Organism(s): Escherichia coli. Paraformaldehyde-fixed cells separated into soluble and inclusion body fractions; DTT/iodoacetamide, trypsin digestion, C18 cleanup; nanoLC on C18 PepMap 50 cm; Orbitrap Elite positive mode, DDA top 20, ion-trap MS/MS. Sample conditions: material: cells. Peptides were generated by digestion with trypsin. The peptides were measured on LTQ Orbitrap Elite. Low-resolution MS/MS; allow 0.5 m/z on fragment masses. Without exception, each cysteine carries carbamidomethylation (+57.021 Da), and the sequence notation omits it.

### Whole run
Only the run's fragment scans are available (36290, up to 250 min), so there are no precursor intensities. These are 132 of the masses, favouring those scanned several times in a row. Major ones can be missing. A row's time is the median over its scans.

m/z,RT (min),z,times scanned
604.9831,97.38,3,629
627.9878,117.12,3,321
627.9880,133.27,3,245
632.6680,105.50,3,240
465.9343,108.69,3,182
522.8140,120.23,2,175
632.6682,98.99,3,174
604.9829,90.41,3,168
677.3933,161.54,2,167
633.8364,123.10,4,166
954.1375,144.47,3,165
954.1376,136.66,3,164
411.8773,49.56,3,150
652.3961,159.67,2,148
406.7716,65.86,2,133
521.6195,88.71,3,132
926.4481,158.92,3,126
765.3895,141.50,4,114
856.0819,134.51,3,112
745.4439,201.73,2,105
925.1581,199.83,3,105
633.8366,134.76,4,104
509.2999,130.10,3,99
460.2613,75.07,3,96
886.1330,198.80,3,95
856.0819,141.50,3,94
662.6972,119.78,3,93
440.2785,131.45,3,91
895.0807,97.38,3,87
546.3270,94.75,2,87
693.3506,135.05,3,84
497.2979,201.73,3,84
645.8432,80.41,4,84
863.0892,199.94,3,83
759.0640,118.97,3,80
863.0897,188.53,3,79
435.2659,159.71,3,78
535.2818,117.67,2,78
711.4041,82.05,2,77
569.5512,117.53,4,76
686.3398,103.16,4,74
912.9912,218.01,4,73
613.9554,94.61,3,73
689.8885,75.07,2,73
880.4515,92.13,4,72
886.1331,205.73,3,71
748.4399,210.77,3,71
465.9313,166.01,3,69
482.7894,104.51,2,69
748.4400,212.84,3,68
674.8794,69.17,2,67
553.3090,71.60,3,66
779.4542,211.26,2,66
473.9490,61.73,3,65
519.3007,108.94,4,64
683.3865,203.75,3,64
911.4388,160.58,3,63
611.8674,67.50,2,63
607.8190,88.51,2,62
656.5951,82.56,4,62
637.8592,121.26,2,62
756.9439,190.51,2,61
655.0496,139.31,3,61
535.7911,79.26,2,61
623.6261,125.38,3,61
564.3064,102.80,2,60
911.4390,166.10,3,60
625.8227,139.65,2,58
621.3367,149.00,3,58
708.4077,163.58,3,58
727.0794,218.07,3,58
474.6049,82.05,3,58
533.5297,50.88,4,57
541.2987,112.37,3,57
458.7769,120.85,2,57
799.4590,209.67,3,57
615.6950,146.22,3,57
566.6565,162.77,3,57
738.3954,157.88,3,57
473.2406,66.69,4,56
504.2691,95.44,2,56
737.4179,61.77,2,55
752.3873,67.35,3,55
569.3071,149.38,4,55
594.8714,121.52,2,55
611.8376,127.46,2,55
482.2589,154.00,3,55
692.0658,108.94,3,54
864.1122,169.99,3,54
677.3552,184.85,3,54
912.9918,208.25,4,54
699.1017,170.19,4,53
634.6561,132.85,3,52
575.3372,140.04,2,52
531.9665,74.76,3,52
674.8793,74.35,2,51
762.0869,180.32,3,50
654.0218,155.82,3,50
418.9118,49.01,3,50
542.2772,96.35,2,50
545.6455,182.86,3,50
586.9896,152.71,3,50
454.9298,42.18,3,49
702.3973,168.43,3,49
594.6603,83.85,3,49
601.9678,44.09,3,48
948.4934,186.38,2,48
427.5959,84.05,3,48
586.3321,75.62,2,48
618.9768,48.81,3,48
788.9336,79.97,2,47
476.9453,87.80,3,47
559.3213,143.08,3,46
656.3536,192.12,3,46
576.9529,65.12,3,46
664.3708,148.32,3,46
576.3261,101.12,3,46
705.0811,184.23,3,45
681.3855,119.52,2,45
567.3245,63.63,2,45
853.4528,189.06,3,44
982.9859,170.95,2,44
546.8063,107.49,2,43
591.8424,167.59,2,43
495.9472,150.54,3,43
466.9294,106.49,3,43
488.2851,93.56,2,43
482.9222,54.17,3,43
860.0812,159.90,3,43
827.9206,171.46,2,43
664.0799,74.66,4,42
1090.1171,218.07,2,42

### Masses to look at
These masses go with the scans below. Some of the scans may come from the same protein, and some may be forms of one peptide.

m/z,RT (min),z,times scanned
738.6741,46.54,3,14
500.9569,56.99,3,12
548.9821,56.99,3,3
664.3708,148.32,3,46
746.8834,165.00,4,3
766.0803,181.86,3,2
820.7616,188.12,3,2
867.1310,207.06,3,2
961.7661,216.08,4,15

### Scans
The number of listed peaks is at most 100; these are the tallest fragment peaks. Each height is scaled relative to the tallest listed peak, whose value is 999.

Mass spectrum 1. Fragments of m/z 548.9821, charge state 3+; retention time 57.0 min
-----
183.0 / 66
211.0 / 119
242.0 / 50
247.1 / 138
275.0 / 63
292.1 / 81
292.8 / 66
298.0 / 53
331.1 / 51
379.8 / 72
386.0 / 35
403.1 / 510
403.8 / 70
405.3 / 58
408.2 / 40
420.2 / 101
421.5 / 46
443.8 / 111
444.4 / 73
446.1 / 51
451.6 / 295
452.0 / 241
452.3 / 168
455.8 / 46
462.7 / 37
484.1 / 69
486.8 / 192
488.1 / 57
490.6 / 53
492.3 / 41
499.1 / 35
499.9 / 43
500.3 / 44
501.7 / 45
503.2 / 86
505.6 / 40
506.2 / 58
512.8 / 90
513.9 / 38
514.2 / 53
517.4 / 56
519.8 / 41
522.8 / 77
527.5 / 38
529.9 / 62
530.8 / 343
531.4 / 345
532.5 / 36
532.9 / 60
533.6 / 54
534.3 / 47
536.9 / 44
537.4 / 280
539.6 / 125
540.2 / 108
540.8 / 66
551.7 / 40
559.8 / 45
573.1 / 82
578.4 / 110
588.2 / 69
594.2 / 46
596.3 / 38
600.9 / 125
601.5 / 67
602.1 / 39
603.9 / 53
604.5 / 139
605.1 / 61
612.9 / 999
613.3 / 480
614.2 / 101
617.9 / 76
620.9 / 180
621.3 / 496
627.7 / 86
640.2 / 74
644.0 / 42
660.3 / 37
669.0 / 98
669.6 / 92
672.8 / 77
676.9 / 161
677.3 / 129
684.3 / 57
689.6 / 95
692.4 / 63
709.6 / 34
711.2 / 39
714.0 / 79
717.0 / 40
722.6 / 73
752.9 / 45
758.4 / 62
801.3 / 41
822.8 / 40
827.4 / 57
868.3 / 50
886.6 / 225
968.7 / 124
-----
Likeliest peptide: EYQQPISGQLLLKK
Probability: 0.99
Protein: D-serine dehydratase (dsdA, Q8XCK5)
What each peak is: 886.6 y8+ | 443.8 y8++ | 612.9 y11++ +QPI | 452.3 b8++ | 573.1 b10++ +QL | 531.4 b4-H2O+ | 403.1 b3-H2O+ or y11-H2O+++ | 676.9 y12++ or b12-H2O++ | 532.5 b4-H2O+ isotope

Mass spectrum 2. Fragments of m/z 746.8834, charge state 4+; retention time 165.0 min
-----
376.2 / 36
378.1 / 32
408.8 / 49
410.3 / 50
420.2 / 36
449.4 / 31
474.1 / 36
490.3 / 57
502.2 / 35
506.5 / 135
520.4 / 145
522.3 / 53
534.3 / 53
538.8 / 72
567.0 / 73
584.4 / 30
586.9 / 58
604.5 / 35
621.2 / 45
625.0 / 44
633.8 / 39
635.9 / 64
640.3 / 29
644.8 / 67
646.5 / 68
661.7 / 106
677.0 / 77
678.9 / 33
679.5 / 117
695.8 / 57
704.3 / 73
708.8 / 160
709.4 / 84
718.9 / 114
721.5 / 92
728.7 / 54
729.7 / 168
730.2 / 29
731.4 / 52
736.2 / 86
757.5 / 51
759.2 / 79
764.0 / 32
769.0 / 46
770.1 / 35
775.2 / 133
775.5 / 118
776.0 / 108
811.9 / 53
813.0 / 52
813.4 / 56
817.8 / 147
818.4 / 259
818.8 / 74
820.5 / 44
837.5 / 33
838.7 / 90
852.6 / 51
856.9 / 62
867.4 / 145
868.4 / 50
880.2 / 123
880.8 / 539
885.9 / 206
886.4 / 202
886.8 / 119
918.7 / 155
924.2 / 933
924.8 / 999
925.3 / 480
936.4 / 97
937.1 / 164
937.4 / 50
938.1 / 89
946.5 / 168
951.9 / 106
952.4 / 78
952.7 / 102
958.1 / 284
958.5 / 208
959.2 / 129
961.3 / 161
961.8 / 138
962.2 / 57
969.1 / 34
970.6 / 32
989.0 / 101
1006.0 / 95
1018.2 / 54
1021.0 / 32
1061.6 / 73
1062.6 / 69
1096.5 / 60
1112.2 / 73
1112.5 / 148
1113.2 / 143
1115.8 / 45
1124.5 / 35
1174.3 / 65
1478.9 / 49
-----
Likeliest peptide: LTN(deam)GFEVTSYIGGEGHNLQEHSVILIR
Probability: 0.90
Protein: Small ribosomal subunit protein uS12 (rpsL, P0A7S5)
What each peak is: 837.5 y7+ | 880.2 y16++ | 936.4 y17++ +I | 1018.2 y18++ +Y | 1061.6 y19++ +S | 1112.5 y20++ +T | 817.8 y22+++ +EV | 885.9 y24+++ +GF | 924.2 y25+++ +N(deam) | 958.1 y26+++ +T | 534.3 b5+ | 820.5 y7-NH3+ | 1096.5 b10-NH3+ | 661.7 y11++ or b13-H2O++ | 880.8 b17-H2O++ or b17-NH3++

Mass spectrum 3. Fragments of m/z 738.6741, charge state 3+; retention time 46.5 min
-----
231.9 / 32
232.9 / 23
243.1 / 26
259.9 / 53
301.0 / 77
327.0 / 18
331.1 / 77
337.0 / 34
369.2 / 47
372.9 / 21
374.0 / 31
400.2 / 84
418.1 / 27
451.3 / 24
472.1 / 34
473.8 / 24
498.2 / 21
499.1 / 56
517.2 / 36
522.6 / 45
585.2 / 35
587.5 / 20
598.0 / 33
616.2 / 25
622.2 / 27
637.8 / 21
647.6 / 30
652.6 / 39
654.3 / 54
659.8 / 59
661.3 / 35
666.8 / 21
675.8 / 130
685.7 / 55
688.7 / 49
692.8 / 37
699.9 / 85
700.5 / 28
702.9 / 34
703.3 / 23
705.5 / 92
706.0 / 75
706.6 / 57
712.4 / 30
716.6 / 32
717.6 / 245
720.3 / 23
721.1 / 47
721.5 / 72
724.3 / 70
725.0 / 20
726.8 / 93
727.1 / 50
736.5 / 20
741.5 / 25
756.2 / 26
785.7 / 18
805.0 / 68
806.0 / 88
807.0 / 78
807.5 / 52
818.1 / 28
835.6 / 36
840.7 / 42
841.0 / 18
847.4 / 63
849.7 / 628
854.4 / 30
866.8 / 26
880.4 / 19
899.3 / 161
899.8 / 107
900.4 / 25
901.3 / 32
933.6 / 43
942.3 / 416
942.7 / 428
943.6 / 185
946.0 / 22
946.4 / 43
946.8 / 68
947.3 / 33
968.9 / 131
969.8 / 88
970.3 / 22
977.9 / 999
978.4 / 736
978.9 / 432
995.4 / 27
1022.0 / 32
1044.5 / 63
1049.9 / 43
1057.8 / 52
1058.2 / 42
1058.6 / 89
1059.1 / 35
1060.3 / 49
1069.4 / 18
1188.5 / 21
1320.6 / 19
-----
Likeliest peptide: VCASVSYQQM(ox)HGFSAEQLR
Probability: 0.99
Protein: D-serine dehydratase (dsdA, Q8XCK5)
What each peak is: 616.2 y5+ | 703.3 y6+ +S | 1044.5 y9+ +HGF | 724.3 y12++ +QQM(ox) | 806.0 y13++ +Y | 849.7 y14++ +S | 899.3 y15++ +V | 942.7 y16++ +S | 977.9 y17++ +A | 331.1 b3+ +VCA | 418.1 b4+ +S | 517.2 b5+ +V | 899.8 b16++ | 968.9 y17-H2O++ | 400.2 b4-H2O+

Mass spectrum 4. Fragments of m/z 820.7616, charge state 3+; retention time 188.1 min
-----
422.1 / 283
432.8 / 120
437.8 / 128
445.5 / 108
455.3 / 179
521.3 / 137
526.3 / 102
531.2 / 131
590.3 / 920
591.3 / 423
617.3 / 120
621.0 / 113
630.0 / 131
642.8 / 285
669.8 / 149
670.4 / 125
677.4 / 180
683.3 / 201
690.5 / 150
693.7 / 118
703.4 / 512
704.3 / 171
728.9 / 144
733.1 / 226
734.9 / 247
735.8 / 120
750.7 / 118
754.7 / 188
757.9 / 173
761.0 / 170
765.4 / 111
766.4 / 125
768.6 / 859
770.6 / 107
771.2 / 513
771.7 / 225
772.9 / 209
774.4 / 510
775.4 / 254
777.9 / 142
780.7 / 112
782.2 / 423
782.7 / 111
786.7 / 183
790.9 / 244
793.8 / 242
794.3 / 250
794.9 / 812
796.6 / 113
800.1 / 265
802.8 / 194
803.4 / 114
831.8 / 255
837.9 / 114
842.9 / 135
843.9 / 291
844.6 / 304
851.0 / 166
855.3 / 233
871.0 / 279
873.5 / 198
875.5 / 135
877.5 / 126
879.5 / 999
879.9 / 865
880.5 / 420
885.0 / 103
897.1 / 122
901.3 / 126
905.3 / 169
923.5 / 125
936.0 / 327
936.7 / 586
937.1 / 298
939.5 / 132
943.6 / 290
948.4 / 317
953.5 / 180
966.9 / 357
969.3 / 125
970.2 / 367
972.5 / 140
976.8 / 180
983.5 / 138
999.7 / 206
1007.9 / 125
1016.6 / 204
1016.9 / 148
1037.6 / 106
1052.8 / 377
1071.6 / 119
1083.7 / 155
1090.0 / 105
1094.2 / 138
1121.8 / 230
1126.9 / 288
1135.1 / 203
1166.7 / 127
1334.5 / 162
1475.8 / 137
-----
Likeliest peptide: AFPETAATGGIIESELVAIPAM(ox)QK
Probability: 0.90
Protein: D-serine dehydratase (dsdA, Q8XCK5)
What each peak is: 422.1 y3+ +M(ox)QK | 590.3 y5+ +PA | 703.4 y6+ +I | 774.4 y7+ +A | 873.5 y8+ +V | 1121.8 y22++ | 617.3 b6+ | 1016.6 b11+ | 630.0 b13++ +IE | 794.9 b16++ +SEL | 843.9 b17++ +V | 879.5 b18++ +A | 936.0 b19++ +I | 591.3 y5+ isotope | 704.3 y6+ isotope | 775.4 y7+ isotope

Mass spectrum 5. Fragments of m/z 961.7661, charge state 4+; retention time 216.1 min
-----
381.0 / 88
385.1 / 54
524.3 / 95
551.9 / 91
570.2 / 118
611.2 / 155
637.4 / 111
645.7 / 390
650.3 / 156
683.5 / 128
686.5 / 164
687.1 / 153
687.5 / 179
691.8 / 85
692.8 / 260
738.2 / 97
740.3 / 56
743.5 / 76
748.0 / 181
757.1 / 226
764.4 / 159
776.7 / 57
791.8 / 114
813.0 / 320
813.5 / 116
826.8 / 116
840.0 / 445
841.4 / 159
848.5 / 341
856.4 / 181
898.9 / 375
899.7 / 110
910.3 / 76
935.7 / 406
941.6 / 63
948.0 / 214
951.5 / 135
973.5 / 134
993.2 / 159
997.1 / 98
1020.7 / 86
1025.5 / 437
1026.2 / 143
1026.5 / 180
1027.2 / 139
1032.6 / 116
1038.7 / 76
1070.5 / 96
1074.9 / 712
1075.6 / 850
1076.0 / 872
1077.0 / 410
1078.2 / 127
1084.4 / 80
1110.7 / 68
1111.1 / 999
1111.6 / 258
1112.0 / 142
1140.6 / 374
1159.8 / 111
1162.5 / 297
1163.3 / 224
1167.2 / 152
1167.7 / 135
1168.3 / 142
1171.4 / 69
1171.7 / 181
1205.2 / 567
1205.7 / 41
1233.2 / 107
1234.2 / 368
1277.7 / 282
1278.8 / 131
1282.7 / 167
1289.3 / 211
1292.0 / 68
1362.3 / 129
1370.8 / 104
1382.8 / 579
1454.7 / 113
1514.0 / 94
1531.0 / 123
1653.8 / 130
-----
Likeliest peptide: VINVIN(deam)GKTDTLLEIAVLPLDSYAKPDIEANYQGR
Probability: 0.65
Next best: VIN(deam)VINGKTDTLLEIAVLPLDSYAKPDIEANYQGR (prob. 0.15)
The peaks do not settle the modification site.
Protein: Outer membrane protein induced after carbon starvation (slp, A0A0H3JL10), if the peptide is right
What each peak is for the leading candidate: 637.4 y5+ | 1162.5 y10+ | 1025.5 y18++ | 1074.9 y19++ +V | 1110.7 y20++ +A | 1167.2 y21++ +I | 1653.8 y30++ | 1140.6 y31+++ +I | 1382.8 b13+ | 691.8 b13++ | 813.0 b15++ +EI | 848.5 b16++ +A | 1277.7 b24++ | 1205.2 b33+++ | 1038.7 b10-NH3+ | 1233.2 b23-H2O++ | 1163.3 y10+ isotope

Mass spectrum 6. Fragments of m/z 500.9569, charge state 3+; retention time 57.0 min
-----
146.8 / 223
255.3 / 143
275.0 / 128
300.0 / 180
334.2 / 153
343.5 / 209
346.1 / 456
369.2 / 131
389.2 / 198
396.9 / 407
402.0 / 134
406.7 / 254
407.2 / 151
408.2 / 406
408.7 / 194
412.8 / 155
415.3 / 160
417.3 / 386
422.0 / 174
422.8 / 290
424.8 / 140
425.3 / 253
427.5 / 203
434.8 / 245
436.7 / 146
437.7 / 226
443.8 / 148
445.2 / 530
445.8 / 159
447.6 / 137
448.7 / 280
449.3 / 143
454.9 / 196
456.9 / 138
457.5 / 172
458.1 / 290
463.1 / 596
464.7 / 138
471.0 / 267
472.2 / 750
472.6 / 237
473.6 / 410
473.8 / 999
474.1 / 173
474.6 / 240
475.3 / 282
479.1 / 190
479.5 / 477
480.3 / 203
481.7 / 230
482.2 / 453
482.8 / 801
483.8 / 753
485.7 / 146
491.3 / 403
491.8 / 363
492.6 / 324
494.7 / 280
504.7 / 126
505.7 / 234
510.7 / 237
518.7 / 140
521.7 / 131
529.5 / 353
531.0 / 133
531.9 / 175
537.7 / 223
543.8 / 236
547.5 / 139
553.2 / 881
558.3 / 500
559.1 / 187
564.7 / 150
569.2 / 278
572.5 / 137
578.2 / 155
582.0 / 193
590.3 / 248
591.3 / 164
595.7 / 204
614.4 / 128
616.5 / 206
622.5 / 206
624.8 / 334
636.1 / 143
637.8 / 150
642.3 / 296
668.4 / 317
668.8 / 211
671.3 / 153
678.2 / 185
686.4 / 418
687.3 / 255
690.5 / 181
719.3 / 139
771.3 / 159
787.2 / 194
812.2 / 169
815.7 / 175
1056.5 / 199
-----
Likeliest peptide: RVLALDM(ox)GALVAGAK
Probability: 0.99
Protein: Chaperone protein ClpB (clpB, P63285)
What each peak is: 275.0 y3+ +GAK | 346.1 y4+ +A | 445.2 y5+ +V | 558.3 y6+ +L | 686.4 y8+ +GA | 417.3 y9++ +M(ox) | 369.2 b3+ +RVL | 553.2 b5+ +AL | 668.4 b6+ +D | 408.2 b7++ +M(ox) | 436.7 b8++ +G | 472.2 b9++ +A | 1056.5 b10+ +L | 642.3 b13++ +VAG | 463.1 b9-H2O++ | 559.1 y6+ isotope

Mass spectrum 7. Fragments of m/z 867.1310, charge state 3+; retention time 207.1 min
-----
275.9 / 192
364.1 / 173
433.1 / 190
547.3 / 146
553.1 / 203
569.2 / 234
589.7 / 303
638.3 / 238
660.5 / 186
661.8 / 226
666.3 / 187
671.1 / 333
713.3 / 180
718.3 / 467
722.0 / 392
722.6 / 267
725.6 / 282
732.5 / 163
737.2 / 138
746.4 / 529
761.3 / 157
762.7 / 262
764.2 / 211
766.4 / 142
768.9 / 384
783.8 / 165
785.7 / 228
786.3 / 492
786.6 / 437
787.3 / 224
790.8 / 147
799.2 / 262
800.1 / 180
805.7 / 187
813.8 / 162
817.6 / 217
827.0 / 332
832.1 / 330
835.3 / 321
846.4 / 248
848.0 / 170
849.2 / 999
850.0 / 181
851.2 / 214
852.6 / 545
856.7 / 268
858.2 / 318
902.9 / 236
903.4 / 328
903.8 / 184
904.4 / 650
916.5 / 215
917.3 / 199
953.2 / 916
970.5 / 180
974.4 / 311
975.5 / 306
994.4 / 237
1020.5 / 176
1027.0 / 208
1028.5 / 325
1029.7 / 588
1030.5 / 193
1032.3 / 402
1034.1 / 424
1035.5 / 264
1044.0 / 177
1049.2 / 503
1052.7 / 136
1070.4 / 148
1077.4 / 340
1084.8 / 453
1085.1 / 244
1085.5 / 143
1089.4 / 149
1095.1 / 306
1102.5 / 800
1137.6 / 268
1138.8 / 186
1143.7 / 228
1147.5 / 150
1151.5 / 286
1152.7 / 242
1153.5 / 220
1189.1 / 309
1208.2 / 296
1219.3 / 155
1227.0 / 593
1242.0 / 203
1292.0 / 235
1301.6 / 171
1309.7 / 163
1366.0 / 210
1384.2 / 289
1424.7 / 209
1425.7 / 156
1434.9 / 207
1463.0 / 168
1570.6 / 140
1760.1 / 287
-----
Likeliest peptide: ALIVTDRFLFNN(deam)GYADQITSVLK
Probability: 0.80
Next best: ALIVTDRFLFN(deam)NGYADQITSVLK (prob. 0.05); ALIVTDRFLFNNGYADQ(deam)ITSVLK (prob. 0.05)
The peaks do not settle the modification site.
Protein: Bifunctional aldehyde-alcohol dehydrogenase AdhE (adhE, P0A9Q8)
What each peak is for the leading candidate: 547.3 y5+ | 660.5 y6+ +I | 903.4 y8+ +DQ | 974.4 y9+ +A | 1137.6 y10+ +Y | 1309.7 y12+ +N(deam)G | 1570.6 y14+ +FN | 786.3 y14++ | 994.4 y17++ +RFL | 1102.5 y19++ +TD | 1151.5 y20++ +V | 1208.2 y21++ +I | 916.5 b8+ | 1029.7 b9+ +L | 1463.0 b13+ | 813.8 b14++ +Y | 849.2 b15++ +A | 970.5 b17++ +DQ | 1027.0 b18++ +I | 1077.4 b19++ +T | 1227.0 b22++ +SVL | 1030.5 b9+ isotope

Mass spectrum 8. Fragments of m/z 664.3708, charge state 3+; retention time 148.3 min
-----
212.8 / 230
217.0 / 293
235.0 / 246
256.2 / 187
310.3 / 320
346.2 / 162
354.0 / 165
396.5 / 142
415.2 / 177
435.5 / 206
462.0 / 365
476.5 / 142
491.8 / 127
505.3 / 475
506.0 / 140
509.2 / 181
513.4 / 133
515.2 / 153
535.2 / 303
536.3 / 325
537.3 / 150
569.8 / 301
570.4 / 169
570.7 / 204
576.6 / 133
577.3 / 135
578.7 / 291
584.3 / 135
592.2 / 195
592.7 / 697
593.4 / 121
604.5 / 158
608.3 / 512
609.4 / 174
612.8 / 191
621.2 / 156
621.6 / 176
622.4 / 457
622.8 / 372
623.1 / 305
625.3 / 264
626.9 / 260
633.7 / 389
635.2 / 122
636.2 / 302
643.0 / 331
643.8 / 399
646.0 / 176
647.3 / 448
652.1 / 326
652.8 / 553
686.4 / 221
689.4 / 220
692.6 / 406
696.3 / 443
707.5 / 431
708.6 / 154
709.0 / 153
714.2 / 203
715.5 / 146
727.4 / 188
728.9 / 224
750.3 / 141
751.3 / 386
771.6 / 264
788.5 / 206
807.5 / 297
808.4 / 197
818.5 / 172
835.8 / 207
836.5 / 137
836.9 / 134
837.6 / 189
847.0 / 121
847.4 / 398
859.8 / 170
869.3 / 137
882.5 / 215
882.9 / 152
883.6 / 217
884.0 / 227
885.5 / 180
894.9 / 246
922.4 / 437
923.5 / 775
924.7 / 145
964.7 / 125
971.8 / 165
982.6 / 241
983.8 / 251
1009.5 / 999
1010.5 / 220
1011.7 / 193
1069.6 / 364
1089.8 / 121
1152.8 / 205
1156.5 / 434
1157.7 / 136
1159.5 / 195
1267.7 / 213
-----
Likeliest peptide: IAVEVAYALPEKQYLQR
Probability: 0.45
Next best: VKAPVIVQFSNGGASFIAGK at M+1 (prob. 0.20)
More than one peptide fits the precursor and some of the fragments.
Protein: UPF0125 protein RatB (ratB, P52119), if the peptide is right
What each peak is for the leading candidate: 964.7 y7+ | 623.1 y10++ +ALP | 1156.5 b11+ | 643.0 b12++ +K | 788.5 b14++ +QY | 689.4 y5-H2O+ | 818.5 y6-NH3+ | 505.3 b10-H2O++ | 256.2 a3+

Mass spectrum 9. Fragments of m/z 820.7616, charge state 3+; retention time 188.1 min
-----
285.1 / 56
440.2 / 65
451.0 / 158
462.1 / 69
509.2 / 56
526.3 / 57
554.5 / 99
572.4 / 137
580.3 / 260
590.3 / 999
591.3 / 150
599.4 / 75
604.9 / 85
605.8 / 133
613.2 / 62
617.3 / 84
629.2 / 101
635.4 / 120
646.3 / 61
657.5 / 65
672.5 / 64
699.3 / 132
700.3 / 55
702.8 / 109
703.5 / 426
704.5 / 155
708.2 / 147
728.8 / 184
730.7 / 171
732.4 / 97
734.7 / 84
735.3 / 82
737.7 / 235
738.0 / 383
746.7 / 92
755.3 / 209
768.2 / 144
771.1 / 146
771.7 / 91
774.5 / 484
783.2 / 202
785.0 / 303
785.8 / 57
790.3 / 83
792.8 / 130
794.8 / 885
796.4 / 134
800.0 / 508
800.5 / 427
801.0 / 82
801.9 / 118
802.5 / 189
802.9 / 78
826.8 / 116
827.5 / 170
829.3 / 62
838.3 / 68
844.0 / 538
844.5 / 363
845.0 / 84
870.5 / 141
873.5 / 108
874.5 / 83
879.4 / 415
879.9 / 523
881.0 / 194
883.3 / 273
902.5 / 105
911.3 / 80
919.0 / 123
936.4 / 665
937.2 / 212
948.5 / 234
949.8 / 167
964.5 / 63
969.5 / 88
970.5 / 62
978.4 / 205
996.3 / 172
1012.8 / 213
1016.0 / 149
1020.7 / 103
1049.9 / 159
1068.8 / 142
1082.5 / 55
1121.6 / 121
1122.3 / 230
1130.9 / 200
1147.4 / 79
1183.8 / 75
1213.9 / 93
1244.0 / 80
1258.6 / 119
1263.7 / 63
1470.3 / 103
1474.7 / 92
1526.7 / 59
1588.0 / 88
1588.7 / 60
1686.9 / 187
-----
The same precursor as scan 4 and at about the same time. Recurring here: that scan's b17++, b18++, b19++, y5+, y6+, y7+, y8+ and y22++.
Likeliest peptide: AFPETAATGGIIESELVAIPAM(ox)QK
Probability: 0.90
Protein: D-serine dehydratase (dsdA, Q8XCK5)
What each peak is: 590.3 y5+ | 703.5 y6+ +I | 774.5 y7+ +A | 873.5 y8+ +V | 1121.6 y22++ | 617.3 b6+ | 1258.6 b13+ | 1474.7 b15+ +SE | 738.0 b15++ | 1588.0 b16+ +L | 794.8 b16++ | 1686.9 b17+ +V | 844.0 b17++ | 879.9 b18++ +A | 936.4 b19++ +I | 572.4 y5-H2O+ | 969.5 y9-NH3+ | 657.5 y12-H2O++ | 599.4 b6-H2O+ | 870.5 b18-H2O++ | 591.3 y5+ isotope | 704.5 y6+ isotope | 970.5 y9-NH3+ isotope

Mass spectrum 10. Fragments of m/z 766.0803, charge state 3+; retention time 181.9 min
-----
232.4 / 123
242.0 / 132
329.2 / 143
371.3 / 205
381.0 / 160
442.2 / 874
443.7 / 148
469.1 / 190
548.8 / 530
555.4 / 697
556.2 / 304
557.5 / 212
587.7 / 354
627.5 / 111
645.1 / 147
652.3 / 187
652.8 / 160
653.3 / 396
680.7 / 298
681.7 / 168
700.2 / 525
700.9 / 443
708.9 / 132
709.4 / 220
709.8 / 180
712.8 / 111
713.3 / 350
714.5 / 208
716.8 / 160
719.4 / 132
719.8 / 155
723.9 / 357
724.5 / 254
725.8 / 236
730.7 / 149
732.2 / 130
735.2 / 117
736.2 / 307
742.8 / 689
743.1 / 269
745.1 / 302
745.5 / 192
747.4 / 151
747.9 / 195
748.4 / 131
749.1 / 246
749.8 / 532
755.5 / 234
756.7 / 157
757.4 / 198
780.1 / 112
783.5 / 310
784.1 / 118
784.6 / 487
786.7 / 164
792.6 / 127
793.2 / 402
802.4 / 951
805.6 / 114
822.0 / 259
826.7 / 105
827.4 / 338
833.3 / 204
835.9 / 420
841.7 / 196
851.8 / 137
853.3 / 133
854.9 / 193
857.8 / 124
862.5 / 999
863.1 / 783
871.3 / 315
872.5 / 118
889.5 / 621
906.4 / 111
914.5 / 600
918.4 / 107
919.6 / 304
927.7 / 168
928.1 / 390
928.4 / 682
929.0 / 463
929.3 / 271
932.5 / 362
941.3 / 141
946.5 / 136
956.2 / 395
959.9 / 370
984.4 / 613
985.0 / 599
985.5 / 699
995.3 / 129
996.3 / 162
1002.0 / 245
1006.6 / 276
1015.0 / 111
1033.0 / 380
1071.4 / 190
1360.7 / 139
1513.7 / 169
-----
Likeliest peptide: ASGLEVSENAIRDGIASAILPGR
Probability: 0.99
Protein: Dihydrofolate synthase/folylpolyglutamate synthase (folC, P08192)
What each peak is: 442.2 y4+ | 555.4 y5+ +I | 713.3 y7+ +SA | 784.6 y8+ +A | 742.8 y22+++ | 557.5 b6+ | 1071.4 b11+ | 757.4 b15++ | 792.6 b16++ +A | 835.9 b17++ +S | 871.3 b18++ +A | 928.4 b19++ +I | 1033.0 b21++ +LP | 941.3 b10-NH3+ | 747.9 b15-H2O++ | 329.2 y3+ or b4+ | 984.4 y19++ or b20++ | 556.2 y5+ isotope | 714.5 y7+ isotope

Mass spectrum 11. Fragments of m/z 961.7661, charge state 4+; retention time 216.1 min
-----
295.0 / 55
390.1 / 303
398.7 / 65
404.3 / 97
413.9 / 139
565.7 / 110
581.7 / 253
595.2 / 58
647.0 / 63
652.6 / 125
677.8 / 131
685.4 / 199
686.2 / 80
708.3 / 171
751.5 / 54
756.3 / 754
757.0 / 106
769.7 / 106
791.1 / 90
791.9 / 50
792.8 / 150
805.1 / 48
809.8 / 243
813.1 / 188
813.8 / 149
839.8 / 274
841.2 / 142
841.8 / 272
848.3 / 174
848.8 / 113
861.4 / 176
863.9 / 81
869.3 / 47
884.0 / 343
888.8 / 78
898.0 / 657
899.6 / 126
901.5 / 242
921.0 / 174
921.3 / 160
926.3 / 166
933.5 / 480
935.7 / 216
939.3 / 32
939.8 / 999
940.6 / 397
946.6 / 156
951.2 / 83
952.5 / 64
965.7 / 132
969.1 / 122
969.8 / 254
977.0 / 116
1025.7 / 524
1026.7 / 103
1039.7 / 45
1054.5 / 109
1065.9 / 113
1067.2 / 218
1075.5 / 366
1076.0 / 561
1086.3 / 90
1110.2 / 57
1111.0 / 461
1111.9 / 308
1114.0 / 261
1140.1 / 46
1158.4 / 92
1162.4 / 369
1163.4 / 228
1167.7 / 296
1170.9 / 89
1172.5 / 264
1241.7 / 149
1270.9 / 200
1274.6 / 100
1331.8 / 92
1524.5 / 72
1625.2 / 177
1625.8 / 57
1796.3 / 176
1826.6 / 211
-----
Likeliest peptide: VINVIN(deam)GKTDTLLEIAVLPLDSYAKPDIEANYQGR
Probability: 0.65
Next best: VIN(deam)VINGKTDTLLEIAVLPLDSYAKPDIEANYQGR (prob. 0.15)
The peaks do not settle the modification site.
Protein: Outer membrane protein induced after carbon starvation (slp, A0A0H3JL10), if the peptide is right
What each peak is for the leading candidate: 708.3 y6+ | 1025.7 y18++ | 1075.5 y19++ +V | 1111.0 y20++ +A | 756.3 b14++ | 813.1 b15++ +I | 848.8 b16++ +A | 898.0 b17++ +V | 965.7 b27+++ | 933.5 y8-NH3+ | 1158.4 y21-H2O++ | 1826.6 b34-H2O++ | 839.8 b8+ or b16-H2O++ | 969.1 y17++ or y26+++ | 1162.4 y10+ or b32+++

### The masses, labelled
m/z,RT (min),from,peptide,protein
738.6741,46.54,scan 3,VCASVSYQQM(ox)HGFSAEQLR,dsdA
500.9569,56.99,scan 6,RVLALDM(ox)GALVAGAK,clpB
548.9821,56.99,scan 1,EYQQPISGQLLLKK,dsdA
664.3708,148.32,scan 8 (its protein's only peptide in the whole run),IAVEVAYALPEKQYLQR (only a guess),"ratB, if the peptide is right (rests on one peptide)"
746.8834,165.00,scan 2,LTN(deam)GFEVTSYIGGEGHNLQEHSVILIR,rpsL
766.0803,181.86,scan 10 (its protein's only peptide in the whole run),ASGLEVSENAIRDGIASAILPGR,folC (rests on one peptide)
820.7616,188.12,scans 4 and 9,AFPETAATGGIIESELVAIPAM(ox)QK,dsdA
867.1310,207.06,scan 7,ALIVTDRFLFNN(deam)GYADQITSVLK (site uncertain),adhE
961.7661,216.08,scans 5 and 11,VINVIN(deam)GKTDTLLEIAVLPLDSYAKPDIEANYQGR (uncertain),"slp, if the peptide is right"

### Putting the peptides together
- Scans 1, 3, 4 and 9: 3 peptides of D-serine dehydratase (dsdA, Q8XCK5). These scans cover residues 66-89, 94-107 and 397-415 of its 442 residues.